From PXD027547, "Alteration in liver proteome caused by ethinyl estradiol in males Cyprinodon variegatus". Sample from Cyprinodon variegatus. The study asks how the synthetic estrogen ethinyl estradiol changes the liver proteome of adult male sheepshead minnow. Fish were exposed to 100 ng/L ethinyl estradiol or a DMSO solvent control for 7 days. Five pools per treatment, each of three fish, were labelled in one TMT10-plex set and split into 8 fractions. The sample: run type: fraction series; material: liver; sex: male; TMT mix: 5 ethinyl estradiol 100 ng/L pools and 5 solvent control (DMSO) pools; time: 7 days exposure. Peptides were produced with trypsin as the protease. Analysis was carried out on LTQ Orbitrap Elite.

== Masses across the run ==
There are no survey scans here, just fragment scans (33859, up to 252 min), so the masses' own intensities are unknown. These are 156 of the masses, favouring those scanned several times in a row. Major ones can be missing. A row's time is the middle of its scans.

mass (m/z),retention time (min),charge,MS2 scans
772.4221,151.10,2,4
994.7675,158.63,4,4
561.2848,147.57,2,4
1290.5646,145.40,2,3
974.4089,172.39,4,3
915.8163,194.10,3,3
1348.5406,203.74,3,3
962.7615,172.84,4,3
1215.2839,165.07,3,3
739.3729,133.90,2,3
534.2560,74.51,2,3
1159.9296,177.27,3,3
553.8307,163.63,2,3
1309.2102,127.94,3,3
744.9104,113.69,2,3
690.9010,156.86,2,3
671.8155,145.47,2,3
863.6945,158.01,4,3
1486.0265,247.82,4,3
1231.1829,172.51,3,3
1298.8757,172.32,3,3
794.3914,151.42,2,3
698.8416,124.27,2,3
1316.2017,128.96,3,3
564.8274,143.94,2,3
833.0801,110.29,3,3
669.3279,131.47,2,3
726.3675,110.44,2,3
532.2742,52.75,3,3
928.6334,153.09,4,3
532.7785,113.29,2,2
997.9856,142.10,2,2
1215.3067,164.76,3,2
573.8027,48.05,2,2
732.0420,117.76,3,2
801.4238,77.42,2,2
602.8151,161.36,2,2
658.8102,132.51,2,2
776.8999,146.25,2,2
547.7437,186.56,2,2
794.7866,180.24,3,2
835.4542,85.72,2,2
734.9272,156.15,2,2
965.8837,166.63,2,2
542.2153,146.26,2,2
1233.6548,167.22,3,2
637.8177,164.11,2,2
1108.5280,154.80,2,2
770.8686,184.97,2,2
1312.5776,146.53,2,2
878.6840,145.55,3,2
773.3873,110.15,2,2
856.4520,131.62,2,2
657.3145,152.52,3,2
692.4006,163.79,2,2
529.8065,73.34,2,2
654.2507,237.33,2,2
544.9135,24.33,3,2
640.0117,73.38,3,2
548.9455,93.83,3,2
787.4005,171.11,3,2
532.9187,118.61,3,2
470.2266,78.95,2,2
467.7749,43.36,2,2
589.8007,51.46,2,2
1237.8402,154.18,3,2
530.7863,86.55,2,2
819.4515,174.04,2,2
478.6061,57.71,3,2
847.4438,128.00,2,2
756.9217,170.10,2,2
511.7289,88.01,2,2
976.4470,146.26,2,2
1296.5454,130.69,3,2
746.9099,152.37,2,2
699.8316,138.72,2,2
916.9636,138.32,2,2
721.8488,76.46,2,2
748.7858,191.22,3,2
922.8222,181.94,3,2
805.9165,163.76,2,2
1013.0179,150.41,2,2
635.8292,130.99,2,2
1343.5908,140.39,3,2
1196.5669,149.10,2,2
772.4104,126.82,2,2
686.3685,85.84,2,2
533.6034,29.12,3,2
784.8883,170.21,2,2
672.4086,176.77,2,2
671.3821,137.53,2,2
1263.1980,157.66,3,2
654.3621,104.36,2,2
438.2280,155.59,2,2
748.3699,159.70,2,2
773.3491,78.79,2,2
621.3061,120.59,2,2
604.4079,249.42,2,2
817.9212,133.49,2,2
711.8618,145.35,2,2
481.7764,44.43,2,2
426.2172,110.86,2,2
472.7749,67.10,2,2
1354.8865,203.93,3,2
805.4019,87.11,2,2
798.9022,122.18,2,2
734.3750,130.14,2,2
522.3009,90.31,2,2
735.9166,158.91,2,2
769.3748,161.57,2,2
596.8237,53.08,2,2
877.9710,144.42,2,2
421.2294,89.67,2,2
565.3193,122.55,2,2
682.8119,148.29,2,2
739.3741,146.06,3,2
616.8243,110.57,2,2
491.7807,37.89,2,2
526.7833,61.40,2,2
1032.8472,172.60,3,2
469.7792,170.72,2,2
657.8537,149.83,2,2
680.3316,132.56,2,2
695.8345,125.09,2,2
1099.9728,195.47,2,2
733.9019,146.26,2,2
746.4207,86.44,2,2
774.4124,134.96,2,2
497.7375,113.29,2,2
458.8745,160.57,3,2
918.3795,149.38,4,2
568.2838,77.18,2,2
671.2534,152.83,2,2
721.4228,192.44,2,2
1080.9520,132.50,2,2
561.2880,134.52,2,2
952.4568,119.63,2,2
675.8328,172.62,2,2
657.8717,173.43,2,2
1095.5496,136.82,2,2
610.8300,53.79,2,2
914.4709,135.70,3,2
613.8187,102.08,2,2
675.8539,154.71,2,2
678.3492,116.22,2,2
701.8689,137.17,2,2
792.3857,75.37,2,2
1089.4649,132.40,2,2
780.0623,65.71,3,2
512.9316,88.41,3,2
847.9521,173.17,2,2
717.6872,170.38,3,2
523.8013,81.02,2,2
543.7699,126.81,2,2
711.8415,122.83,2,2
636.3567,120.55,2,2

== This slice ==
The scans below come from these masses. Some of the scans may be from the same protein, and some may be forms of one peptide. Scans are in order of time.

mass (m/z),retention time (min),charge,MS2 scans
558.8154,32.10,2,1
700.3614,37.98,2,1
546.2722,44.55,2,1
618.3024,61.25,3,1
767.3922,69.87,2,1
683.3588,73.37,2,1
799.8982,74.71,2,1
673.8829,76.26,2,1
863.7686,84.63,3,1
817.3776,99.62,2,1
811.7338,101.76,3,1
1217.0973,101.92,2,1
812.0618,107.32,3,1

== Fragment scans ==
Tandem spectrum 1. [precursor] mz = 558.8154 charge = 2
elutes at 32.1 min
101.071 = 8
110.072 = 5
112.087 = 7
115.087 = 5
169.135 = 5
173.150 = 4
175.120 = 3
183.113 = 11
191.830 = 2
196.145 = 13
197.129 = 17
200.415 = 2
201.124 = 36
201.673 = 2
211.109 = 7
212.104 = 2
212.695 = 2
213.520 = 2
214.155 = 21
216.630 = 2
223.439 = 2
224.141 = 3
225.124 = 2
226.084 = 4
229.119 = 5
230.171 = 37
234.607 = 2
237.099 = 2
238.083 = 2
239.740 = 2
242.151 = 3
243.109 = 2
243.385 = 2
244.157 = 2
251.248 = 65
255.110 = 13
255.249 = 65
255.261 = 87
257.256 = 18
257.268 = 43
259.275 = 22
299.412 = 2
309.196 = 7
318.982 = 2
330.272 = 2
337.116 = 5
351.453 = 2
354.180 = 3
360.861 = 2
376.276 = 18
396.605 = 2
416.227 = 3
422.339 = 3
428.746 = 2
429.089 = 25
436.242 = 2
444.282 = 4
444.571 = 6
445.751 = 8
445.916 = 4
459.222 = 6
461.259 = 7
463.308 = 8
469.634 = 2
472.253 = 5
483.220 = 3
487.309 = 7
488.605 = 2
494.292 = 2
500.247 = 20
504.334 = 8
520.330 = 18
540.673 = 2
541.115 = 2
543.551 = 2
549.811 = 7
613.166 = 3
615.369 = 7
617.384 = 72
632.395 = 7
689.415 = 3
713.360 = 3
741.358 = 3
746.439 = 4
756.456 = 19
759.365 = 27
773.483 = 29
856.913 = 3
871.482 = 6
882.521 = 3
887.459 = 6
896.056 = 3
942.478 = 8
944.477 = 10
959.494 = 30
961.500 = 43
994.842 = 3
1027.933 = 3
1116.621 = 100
Peptide matches:
#1 EVDRPGSK[TMT6plex] [99%]
Peak annotations: {"immonium R-NH3": 112.087, "a2": 201.124, "b2-H2O": 211.109, "b2": 229.119, "whole tag": 230.171, "y4++": 309.196, "y1": 376.276, "y6-NH3++": 436.242, "y2": 463.308, "a4": 472.253, "b4-NH3": 483.220, "y7++": 494.292, "b4": 500.247, "y3": 520.330, "p-H2O++": 549.811, "y4": 617.384, "a7": 713.360, "b7": 741.358, "y5-NH3": 756.456, "y5": 773.483, "y6-NH3": 871.482, "p": 1116.621}

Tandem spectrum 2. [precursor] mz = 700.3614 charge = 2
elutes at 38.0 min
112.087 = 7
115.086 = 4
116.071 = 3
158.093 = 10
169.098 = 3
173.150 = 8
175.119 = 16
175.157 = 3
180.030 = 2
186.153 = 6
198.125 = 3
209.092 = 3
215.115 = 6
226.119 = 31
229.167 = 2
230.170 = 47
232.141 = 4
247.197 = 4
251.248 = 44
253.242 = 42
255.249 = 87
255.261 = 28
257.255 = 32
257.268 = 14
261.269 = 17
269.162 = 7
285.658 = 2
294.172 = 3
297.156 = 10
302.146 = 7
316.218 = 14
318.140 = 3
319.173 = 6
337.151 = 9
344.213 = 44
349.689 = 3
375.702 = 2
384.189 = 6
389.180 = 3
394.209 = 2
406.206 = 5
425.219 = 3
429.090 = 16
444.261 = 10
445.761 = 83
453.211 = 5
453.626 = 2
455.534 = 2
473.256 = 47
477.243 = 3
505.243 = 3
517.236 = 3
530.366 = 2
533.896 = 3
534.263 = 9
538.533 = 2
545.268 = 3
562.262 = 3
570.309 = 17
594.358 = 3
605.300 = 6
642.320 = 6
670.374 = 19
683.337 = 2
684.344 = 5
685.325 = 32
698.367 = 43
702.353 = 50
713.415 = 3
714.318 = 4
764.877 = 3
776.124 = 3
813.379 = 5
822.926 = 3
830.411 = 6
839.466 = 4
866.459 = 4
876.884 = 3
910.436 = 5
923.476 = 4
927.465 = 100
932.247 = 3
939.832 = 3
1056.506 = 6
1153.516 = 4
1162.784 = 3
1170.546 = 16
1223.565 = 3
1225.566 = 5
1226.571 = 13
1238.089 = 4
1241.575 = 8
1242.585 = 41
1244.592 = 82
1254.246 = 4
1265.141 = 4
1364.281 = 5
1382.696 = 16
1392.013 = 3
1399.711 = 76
Peptide matches:
#1 [TMT6plex]-NEPQPAGASSGR [99%]
Peak annotations: {"immonium R-NH3": 112.087, "y1-NH3": 158.093, "y1": 175.119, "y2-NH3": 215.115, "int(PAG)": 226.119, "whole tag": 230.170, "y2": 232.141, "int(QPA)": 297.156, "y3-NH3": 302.146, "a1": 316.218, "y3": 319.173, "b1": 344.213, "int(PAGAS)": 384.189, "y4-NH3": 389.180, "int(PQPA)": 394.209, "y4": 406.206, "b2": 473.256, "y5": 477.243, "y6-NH3": 517.236, "y6": 534.263, "b3": 570.309, "y7": 605.300, "a4": 670.374, "y8-H2O": 684.344, "y8-NH3": 685.325, "b4": 698.367, "y8": 702.353, "y9-NH3": 813.379, "y9": 830.411, "b6": 866.459, "y10-NH3": 910.436, "b7": 923.476, "y10": 927.465, "y11": 1056.506, "p": 1399.711}

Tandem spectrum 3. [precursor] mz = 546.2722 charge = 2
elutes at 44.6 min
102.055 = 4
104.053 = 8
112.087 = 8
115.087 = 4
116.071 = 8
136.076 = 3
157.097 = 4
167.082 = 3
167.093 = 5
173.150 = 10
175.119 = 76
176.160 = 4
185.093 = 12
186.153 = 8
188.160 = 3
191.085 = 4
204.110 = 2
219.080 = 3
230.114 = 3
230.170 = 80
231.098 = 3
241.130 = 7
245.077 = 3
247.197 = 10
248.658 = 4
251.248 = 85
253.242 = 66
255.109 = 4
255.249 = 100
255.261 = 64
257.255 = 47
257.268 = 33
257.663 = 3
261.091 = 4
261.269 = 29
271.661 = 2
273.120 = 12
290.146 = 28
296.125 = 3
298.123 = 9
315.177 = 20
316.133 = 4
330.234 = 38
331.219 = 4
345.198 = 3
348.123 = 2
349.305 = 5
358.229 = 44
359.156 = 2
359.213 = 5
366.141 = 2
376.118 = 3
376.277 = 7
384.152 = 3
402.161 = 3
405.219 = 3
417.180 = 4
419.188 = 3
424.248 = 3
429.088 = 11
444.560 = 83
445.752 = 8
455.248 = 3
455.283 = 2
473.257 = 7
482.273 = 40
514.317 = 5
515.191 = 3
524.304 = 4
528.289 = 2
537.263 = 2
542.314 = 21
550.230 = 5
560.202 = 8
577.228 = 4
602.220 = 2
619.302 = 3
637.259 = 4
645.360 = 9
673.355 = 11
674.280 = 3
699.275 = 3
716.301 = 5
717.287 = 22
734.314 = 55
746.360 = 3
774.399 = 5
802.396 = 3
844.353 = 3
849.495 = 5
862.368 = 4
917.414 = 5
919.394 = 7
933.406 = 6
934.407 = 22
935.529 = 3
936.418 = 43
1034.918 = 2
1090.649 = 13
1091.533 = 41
Peptide matches:
#1 [TMT6plex]-QPSMEDR [90%]
Peak annotations: {"immonium E": 102.055, "immonium M": 104.053, "immonium R-NH3": 112.087, "y1": 175.119, "whole tag": 230.170, "y2-NH3": 273.120, "y2": 290.146, "int(PSM-H2O)": 298.123, "int(PSM)": 316.133, "a1": 330.234, "int(SME)": 348.123, "b1": 358.229, "int(MED)": 376.118, "y3-NH3": 402.161, "y3": 419.188, "b2": 455.283, "a3": 514.317, "b3-H2O": 524.304, "p-H2O++": 537.263, "b3": 542.314, "y4": 550.230, "int(PSMED)": 560.202, "y5": 637.259, "a4": 645.360, "b4": 673.355, "y6-H2O": 716.301, "y6-NH3": 717.287, "y6": 734.314, "a5": 774.399, "b5": 802.396, "p": 1091.533}

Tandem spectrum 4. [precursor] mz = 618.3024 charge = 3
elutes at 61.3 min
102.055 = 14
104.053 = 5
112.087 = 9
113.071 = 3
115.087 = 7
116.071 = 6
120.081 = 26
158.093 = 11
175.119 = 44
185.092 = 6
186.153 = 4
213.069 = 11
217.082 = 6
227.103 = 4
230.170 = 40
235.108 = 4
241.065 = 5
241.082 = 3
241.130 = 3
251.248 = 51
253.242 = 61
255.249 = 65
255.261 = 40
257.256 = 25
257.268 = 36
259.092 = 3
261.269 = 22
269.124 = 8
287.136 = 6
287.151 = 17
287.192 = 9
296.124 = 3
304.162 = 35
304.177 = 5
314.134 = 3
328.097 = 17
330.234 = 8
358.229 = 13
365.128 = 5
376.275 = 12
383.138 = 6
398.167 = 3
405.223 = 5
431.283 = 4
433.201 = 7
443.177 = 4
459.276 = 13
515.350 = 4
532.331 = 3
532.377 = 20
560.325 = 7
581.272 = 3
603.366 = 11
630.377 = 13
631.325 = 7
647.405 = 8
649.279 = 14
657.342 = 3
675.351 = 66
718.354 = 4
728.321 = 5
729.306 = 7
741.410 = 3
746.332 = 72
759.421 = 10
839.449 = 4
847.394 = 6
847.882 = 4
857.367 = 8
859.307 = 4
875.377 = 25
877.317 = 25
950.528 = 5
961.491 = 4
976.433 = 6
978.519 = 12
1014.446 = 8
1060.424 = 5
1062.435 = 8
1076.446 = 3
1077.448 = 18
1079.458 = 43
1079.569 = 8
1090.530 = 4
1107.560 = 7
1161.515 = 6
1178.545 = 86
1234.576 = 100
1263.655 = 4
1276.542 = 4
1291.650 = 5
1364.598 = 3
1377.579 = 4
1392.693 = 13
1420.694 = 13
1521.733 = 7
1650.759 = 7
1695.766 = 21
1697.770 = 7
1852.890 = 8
Peptide matches:
#1 [TMT6plex]-GATTDFREPSEEER [99%]
Peak annotations: {"immonium E": 102.055, "immonium R-NH3": 112.087, "immonium F": 120.081, "y1-NH3": 158.093, "y1": 175.119, "whole tag": 230.170, "y2-NH3": 287.136, "b1": 287.192, "int(EPS-H2O)": 296.124, "y2": 304.162, "int(EPS)": 314.134, "a2": 330.234, "b2": 358.229, "a3": 431.283, "y3": 433.201, "int(EPSE)": 443.177, "b3": 459.276, "a4": 532.331, "b4": 560.325, "y5": 649.279, "b5-H2O": 657.342, "b5": 675.351, "y6-H2O": 728.321, "y6-NH3": 729.306, "y6": 746.332, "y7-H2O": 857.367, "y7": 875.377, "a7": 950.528, "b7-NH3": 961.491, "b7": 978.519, "y8-NH3": 1014.446, "a8": 1079.569, "b8-NH3": 1090.530, "b8": 1107.560, "y9-NH3": 1161.515, "y9": 1178.545, "a10": 1263.655, "y10-NH3": 1276.542, "b10": 1291.650, "a11": 1392.693, "b11": 1420.694, "p": 1852.890}

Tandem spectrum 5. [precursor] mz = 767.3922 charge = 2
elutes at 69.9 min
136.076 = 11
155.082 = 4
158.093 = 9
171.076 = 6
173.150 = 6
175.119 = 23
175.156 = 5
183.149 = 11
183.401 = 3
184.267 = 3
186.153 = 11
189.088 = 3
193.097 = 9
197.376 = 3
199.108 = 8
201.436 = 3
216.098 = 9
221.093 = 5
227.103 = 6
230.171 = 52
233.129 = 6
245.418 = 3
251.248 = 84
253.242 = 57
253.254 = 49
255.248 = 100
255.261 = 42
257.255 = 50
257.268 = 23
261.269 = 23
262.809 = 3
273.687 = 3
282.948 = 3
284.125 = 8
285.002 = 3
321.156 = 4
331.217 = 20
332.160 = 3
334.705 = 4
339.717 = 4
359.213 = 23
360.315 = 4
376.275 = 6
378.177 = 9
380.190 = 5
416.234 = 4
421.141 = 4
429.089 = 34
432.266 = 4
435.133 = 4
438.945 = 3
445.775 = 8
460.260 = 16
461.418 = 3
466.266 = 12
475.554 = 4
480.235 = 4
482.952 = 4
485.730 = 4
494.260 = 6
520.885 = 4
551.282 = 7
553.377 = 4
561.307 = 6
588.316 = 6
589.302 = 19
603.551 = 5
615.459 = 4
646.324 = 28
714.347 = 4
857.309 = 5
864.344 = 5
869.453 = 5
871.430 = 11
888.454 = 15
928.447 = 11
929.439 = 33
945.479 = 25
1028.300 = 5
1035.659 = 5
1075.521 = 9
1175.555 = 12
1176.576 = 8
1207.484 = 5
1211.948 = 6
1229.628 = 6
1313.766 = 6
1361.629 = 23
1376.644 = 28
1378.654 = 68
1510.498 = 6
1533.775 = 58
Peptide matches:
#1 [TMT6plex]-ETEGP[Oxidation]P[Oxidation]GPIGYR [75%]
Peak annotations: {"immonium Y": 136.076, "y1-NH3": 158.093, "y1": 175.119, "whole tag": 230.171, "int(GP[Oxidation]P[Oxidation])": 284.125, "y2-NH3": 321.156, "a1": 331.217, "b1": 359.213, "y3-NH3": 378.177, "a2": 432.266, "b2": 460.260, "int(P[Oxidation]P[Oxidation]GPI)": 494.260, "int(P[Oxidation]P[Oxidation]GPIG)": 551.282, "a3": 561.307, "y5-NH3": 588.316, "b3": 589.302, "b4": 646.324, "y8-NH3": 871.430, "y8": 888.454, "y9-NH3": 928.447, "b7": 929.439, "y9": 945.479, "p": 1533.775}

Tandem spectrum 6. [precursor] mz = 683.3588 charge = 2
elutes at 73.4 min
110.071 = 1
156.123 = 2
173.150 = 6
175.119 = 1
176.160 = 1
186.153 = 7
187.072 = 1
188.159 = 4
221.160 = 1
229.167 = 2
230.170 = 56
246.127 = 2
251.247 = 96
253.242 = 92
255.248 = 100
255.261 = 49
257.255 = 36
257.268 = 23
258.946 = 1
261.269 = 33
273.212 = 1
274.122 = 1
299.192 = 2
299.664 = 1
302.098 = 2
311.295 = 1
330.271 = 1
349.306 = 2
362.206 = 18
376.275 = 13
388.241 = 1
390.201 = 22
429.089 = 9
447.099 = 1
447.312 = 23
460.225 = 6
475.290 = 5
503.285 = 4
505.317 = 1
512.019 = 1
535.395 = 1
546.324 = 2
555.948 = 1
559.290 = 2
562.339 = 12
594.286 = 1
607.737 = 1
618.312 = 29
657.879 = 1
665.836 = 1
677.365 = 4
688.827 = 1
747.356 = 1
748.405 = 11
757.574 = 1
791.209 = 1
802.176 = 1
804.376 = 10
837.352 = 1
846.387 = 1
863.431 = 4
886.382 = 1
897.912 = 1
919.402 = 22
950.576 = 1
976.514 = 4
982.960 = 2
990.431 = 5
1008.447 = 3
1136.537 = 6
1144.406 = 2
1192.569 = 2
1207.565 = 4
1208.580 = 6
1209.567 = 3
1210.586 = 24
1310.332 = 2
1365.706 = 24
Peptide matches:
#1 [TMT6plex]-C[Carbamidomethyl]LDADDAK[TMT6plex] [99%]
Peak annotations: {"whole tag": 230.170, "int(DAD)": 302.098, "a1": 362.206, "y1": 376.275, "b1": 390.201, "y2": 447.312, "a2": 475.290, "b2": 503.285, "y3": 562.339, "b3": 618.312, "y4": 677.365, "y5": 748.405, "b5": 804.376, "y6": 863.431, "b6": 919.402, "y7": 976.514, "b7": 990.431, "p": 1365.706}

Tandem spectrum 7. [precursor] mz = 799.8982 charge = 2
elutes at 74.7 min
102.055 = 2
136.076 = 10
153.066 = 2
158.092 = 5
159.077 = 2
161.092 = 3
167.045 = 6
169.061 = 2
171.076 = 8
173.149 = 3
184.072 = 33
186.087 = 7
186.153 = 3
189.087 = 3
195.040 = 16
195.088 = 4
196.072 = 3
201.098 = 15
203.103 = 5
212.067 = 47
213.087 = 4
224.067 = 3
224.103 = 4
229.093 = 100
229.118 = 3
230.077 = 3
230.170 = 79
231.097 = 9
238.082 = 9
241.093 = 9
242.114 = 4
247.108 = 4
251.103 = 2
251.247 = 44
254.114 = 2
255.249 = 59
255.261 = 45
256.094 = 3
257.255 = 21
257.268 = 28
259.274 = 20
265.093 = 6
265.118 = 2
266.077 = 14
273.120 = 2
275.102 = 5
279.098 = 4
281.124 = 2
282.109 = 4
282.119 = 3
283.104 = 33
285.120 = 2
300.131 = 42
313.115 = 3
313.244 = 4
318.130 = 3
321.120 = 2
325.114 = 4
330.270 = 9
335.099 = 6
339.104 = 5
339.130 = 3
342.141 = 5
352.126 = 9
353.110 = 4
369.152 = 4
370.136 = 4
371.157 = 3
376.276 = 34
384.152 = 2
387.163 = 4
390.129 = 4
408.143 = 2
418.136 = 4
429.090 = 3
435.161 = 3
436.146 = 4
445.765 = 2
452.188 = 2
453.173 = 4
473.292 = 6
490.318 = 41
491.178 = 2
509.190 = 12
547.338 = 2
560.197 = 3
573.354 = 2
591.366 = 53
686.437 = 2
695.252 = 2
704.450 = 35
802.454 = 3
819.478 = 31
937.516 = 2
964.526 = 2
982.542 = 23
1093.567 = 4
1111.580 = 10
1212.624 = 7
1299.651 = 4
Peptide matches:
#1 NNASTEYDLTNK[TMT6plex] [99%]
Peak annotations: {"immonium E": 102.055, "immonium Y": 136.076, "int(NA-CO)": 158.092, "int(AS)": 159.077, "int(ST-CO)": 161.092, "int(ST-H2O)": 171.076, "int(NA)": 186.087, "int(ST)": 189.087, "a2": 201.098, "int(TE-CO)": 203.103, "b2-NH3": 212.067, "int(TE-H2O)": 213.087, "b2": 229.093, "int(DL)": 229.118, "whole tag": 230.170, "int(TE)": 231.097, "int(YD-CO)": 251.103, "int(NAS)": 273.120, "int(YD)": 279.098, "b3-H2O": 282.119, "b3-NH3": 283.104, "b3": 300.131, "int(STE)": 318.130, "b4-H2O": 369.152, "b4-NH3": 370.136, "y1": 376.276, "b4": 387.163, "int(EYD-H2O)": 390.129, "int(EYD)": 408.143, "y2-NH3": 473.292, "y2": 490.318, "int(TEYD)": 509.190, "y3-H2O": 573.354, "y3": 591.366, "y4-H2O": 686.437, "y4": 704.450, "y5-NH3": 802.454, "y5": 819.478, "y6-H2O": 964.526, "y6": 982.542, "y7-H2O": 1093.567, "y7": 1111.580, "y8": 1212.624, "y9": 1299.651}

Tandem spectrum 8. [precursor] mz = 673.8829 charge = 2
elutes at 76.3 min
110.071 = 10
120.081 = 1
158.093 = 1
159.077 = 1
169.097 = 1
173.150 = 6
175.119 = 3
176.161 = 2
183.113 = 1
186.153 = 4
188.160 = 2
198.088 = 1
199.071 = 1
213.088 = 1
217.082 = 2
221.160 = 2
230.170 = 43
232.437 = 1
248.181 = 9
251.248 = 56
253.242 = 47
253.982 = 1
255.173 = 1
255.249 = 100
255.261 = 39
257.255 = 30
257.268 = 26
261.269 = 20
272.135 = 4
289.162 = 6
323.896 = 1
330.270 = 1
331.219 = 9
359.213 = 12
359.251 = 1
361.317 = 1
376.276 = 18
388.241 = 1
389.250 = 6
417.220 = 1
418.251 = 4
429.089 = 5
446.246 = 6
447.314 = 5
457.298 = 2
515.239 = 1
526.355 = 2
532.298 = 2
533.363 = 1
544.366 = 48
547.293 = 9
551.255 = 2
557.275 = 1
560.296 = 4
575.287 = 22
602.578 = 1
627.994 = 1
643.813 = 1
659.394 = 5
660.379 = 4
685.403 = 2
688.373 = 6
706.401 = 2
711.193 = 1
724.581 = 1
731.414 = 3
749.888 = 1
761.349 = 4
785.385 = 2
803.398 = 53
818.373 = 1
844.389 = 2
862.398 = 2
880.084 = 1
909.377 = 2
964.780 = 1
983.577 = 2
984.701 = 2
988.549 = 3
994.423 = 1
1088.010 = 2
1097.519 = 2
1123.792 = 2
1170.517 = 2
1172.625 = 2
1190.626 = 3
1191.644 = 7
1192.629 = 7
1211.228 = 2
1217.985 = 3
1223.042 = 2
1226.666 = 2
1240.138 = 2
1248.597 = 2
Peptide matches:
#1 [TMT6plex]-ESELDPAK[TMT6plex] [95%]
Peak annotations: {"whole tag": 230.170, "a1": 331.219, "b1": 359.213, "y1-NH3": 359.251, "y1": 376.276, "a2": 418.251, "b2": 446.246, "y2": 447.314, "y3-H2O": 526.355, "y3": 544.366, "a3": 547.293, "b3-H2O": 557.275, "b3": 575.287, "y4": 659.394, "a4": 660.379, "b4": 688.373, "b5-H2O": 785.385, "b5": 803.398, "y7": 988.549}

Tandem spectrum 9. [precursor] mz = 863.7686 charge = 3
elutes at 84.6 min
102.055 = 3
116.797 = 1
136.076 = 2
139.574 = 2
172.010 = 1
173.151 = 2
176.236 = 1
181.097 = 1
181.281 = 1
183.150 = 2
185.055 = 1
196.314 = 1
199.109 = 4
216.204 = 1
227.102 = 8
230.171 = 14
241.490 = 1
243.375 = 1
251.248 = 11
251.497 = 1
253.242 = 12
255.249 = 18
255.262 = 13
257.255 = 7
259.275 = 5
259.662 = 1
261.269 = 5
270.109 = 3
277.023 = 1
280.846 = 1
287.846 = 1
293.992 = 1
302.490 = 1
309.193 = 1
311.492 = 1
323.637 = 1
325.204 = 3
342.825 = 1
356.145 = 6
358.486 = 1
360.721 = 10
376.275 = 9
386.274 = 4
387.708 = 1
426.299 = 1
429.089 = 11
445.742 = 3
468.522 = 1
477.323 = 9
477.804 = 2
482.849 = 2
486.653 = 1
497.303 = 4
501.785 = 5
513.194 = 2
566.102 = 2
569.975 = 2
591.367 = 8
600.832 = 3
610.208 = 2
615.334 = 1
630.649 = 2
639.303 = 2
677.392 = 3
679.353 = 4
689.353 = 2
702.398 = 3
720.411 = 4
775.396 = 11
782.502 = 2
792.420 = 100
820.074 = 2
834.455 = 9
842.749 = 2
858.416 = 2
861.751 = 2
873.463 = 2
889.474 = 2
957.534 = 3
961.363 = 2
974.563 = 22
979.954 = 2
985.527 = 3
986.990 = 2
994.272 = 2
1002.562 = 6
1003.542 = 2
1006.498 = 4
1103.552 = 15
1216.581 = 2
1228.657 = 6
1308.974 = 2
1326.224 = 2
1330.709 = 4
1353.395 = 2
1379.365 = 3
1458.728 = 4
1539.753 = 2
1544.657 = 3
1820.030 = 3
Peptide matches:
#1 [TMT6plex]-RQYDPLPEEEPGDNENTK[TMT6plex] [99%]
Peak annotations: {"immonium E": 102.055, "immonium Y": 136.076, "int(PE-CO)": 199.109, "int(PE)": 227.102, "whole tag": 230.171, "int(PGD)": 270.109, "int(PEE)": 356.145, "y1": 376.275, "b1": 386.274, "b4-H2O++": 387.708, "y2": 477.323, "b2-NH3": 497.303, "b6++": 501.785, "int(PGDNE)": 513.194, "y3": 591.367, "b3": 677.392, "b9++": 679.353, "y4-H2O": 702.398, "y4": 720.411, "b4-NH3": 775.396, "b4": 792.420, "y5": 834.455, "b5": 889.474, "a6": 974.563, "b6-NH3": 985.527, "b6": 1002.562, "y7": 1006.498, "y8": 1103.552, "b8": 1228.657}

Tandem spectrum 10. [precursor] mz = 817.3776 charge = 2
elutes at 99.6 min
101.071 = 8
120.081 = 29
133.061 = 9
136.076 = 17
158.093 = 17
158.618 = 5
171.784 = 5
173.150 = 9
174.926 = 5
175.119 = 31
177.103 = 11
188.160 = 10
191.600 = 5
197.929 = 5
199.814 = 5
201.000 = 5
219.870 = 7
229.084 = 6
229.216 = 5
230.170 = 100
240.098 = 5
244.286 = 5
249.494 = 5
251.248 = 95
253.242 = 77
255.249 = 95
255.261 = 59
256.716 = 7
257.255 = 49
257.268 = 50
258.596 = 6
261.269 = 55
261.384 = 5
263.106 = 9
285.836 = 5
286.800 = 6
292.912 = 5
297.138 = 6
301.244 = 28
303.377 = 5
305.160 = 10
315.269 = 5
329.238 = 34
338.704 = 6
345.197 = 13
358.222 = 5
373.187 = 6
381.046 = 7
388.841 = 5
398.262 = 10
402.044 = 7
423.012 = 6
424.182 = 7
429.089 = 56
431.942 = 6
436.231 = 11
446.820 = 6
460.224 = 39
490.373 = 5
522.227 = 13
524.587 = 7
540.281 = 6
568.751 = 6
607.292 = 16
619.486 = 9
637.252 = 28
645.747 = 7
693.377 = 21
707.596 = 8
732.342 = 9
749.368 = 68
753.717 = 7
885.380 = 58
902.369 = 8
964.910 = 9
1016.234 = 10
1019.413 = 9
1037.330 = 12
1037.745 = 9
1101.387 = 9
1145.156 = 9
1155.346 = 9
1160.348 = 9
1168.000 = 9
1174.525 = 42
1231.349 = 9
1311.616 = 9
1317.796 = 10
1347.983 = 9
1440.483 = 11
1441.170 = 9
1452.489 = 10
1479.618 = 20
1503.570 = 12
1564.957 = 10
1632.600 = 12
Peptide matches:
#1 [TMT6plex]-DDFYDQQGGGFR [99%]
Peak annotations: {"immonium Q": 101.071, "immonium F": 120.081, "immonium Y": 136.076, "y1-NH3": 158.093, "y1": 175.119, "whole tag": 230.170, "y2-NH3": 305.160, "b1": 345.197, "y4": 436.231, "b2": 460.224, "b3": 607.292, "y7-NH3": 732.342, "y7": 749.368, "b5": 885.380, "y10": 1174.525}

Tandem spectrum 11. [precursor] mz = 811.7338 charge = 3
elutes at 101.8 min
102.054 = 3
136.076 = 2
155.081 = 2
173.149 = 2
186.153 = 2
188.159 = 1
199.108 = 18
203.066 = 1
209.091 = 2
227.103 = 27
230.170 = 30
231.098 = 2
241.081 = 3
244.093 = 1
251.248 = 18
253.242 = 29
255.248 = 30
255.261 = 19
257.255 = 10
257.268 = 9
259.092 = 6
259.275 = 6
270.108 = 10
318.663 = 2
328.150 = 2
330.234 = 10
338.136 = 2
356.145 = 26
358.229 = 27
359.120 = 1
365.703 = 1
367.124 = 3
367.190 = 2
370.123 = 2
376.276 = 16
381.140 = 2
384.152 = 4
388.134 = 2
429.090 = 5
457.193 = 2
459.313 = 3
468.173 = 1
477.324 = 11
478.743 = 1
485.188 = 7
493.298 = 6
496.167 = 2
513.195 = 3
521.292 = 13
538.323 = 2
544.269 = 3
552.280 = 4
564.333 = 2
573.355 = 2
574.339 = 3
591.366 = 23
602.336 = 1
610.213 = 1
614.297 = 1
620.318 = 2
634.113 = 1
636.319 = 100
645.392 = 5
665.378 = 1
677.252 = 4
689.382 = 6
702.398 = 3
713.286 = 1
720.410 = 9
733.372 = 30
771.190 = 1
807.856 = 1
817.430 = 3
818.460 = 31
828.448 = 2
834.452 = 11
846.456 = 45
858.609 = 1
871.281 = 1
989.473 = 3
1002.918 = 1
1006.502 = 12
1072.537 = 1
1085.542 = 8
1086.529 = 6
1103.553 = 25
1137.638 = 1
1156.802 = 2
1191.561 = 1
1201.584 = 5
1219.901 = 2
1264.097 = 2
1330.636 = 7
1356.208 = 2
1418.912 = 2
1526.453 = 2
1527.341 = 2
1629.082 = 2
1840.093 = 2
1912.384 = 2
Compared with scan 9, the neutral mass is about 156.10 Da lighter. Shared peaks include scan 9's y1, y2, y3, y4, y5, y7 and y8. Shifted by that mass: that scan's b3 to 521.292 (b2 here), b4 to 636.319 (b3 here), b5 to 733.372 (b4 here), b6 to 846.456 (b5 here).
Peptide matches:
#1 [TMT6plex]-QYDPLPEEEPGDNENTK[TMT6plex] [99%]
Peak annotations: {"immonium E": 102.054, "immonium Y": 136.076, "int(PG)": 155.081, "int(PE-CO)": 199.108, "int(PE-H2O)": 209.091, "int(PE)": 227.103, "whole tag": 230.170, "int(EE-CO)": 231.098, "int(EE-H2O)": 241.081, "int(NE)": 244.093, "int(EE)": 259.092, "int(PGD)": 270.108, "a1": 330.234, "int(PEE-H2O)": 338.136, "int(PEE)": 356.145, "b1": 358.229, "int(DNE)": 359.120, "int(EEE-H2O)": 370.123, "y1": 376.276, "int(PGDN)": 384.152, "int(EEE)": 388.134, "y2-H2O": 459.313, "y2": 477.324, "int(PEEE)": 485.188, "a2": 493.298, "int(PGDNE)": 513.195, "b2": 521.292, "y8++": 552.280, "y3-H2O": 573.355, "y3-NH3": 574.339, "y3": 591.366, "b3": 636.319, "y4-H2O": 702.398, "y4": 720.410, "b4": 733.372, "y5-NH3": 817.430, "a5": 818.460, "b5-H2O": 828.448, "y5": 834.452, "b5": 846.456, "y7-NH3": 989.473, "y7": 1006.502, "y8-H2O": 1085.542, "y8-NH3": 1086.529, "y8": 1103.553, "b8": 1201.584, "b9": 1330.636}

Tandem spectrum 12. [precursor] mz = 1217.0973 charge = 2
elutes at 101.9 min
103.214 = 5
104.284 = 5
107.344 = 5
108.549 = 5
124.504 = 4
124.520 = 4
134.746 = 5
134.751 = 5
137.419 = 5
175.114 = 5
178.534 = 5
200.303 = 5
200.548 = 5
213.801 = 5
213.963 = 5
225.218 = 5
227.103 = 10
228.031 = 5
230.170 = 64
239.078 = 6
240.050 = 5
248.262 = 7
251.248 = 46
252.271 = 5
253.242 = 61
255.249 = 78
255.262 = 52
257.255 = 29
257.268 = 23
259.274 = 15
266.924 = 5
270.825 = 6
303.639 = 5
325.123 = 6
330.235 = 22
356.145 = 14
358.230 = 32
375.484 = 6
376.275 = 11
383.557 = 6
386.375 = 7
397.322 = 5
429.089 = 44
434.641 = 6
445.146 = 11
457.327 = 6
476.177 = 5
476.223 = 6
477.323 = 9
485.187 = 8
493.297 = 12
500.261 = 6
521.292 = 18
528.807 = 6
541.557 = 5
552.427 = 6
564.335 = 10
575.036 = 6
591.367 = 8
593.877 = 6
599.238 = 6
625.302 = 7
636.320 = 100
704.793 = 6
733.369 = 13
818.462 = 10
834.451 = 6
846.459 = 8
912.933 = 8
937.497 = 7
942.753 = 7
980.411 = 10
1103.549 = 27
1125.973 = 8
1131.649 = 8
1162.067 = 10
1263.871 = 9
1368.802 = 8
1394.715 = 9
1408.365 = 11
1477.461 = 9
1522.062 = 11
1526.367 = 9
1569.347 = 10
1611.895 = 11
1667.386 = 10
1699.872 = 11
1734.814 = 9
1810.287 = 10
The same neutral mass as scan 11, at another charge and at about the same time. Recurring here: that scan's b3, b4, b5, y1, y2, y3, y5 and y8.
Peptide matches:
#1 [TMT6plex]-QYDPLPEEEPGDNENTK[TMT6plex] [99%]
Peak annotations: {"whole tag": 230.170, "a1": 330.235, "int(PEE)": 356.145, "b1": 358.230, "y1": 376.275, "y2": 477.323, "int(PEEE)": 485.187, "a2": 493.297, "b2": 521.292, "y3": 591.367, "b3": 636.320, "b4": 733.369, "a5": 818.462, "y5": 834.451, "b5": 846.459, "y8": 1103.549}

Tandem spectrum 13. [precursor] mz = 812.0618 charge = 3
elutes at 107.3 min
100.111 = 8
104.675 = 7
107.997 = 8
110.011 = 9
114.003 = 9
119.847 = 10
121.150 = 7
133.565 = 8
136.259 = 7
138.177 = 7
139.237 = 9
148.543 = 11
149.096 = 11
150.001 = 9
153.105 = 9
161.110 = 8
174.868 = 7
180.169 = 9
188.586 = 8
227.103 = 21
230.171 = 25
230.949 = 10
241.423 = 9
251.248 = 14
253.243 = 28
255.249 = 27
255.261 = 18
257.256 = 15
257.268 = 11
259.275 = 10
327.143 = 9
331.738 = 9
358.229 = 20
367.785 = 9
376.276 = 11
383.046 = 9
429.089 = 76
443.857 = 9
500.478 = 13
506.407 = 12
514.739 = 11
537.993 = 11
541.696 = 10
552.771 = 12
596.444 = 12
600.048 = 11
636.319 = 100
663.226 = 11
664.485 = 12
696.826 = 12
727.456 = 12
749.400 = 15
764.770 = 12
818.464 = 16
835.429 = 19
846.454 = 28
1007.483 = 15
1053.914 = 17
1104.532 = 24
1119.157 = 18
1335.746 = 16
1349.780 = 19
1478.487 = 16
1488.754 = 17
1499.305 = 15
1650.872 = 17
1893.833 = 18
Relative to scan 12, this peptide measures about 0.98 Da heavier. The peaks in common include that scan's b1, b3, b5 and y1. Shifted by that mass: scan 12's y5 to 835.429, y8 to 1104.532.
Peptide matches:
#1 [TMT6plex]-QYDPLPEEEPGDN[Deamidated]ENTK[TMT6plex] [50%]
#2 [TMT6plex]-QYDPLPEEEPGDNEN[Deamidated]TK[TMT6plex] [35%]
The fragments leave the site open.
Peak annotations (top candidate): {"whole tag": 230.171, "b1": 358.229, "y1": 376.276, "y8++": 552.771, "b3": 636.319, "a5": 818.464, "y5": 835.429, "b5": 846.454, "y7": 1007.483, "y8": 1104.532}

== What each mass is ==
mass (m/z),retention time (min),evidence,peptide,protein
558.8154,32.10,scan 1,EVDRPGSK[TMT6plex],Large ribosomal subunit protein uL3 (A0A3Q2GKK8)
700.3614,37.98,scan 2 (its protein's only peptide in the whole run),[TMT6plex]-NEPQPAGASSGR,small monomeric GTPase (A0A3Q2DC15) (rests on one peptide)
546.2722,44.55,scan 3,[TMT6plex]-QPSMEDR,Cytochrome P450 2J6-like (A0A3Q2FF88)
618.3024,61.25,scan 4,[TMT6plex]-GATTDFREPSEEER,Eukaryotic translation initiation factor 4H (A0A3Q2GQT0)
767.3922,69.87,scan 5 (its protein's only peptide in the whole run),[TMT6plex]-ETEGP[Oxidation]P[Oxidation]GPIGYR (uncertain),"Collagen alpha-2(VI) chain (A0A3Q2EA41), if the peptide is right (rests on one peptide)"
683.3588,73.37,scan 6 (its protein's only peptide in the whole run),[TMT6plex]-C[Carbamidomethyl]LDADDAK[TMT6plex],Anion exchange protein (A0A3Q2D550) (rests on one peptide)
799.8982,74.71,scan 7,NNASTEYDLTNK[TMT6plex],Large ribosomal subunit protein uL3 (A0A3Q2GKK8)
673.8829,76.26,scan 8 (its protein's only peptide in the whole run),[TMT6plex]-ESELDPAK[TMT6plex],Protein arginine N-methyltransferase 5 (A0A3Q2FK83) (rests on one peptide)
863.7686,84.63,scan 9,[TMT6plex]-RQYDPLPEEEPGDNENTK[TMT6plex],Solute carrier family 51 member A (A0A3Q2DUE3)
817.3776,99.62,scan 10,[TMT6plex]-DDFYDQQGGGFR,Eukaryotic translation initiation factor 4H (A0A3Q2GQT0)
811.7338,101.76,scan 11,[TMT6plex]-QYDPLPEEEPGDNENTK[TMT6plex],Solute carrier family 51 member A (A0A3Q2DUE3)
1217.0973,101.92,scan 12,[TMT6plex]-QYDPLPEEEPGDNENTK[TMT6plex],Solute carrier family 51 member A (A0A3Q2DUE3)
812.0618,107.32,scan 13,[TMT6plex]-QYDPLPEEEPGDN[Deamidated]ENTK[TMT6plex] (site uncertain),Solute carrier family 51 member A (A0A3Q2DUE3)

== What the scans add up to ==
- Scans 1 and 7: 2 peptides of Large ribosomal subunit protein uL3 (A0A3Q2GKK8). These scans cover residues 59-66 and 301-312 of its 403 residues.
- Scans 4 and 10: 2 peptides of Eukaryotic translation initiation factor 4H (A0A3Q2GQT0). These scans cover residues 153-164 and 201-214 of its 251 residues.
- Scans 9, 11, 12 and 13: 2 peptides of Solute carrier family 51 member A (A0A3Q2DUE3). These scans cover residues 300-317 of its 325 residues.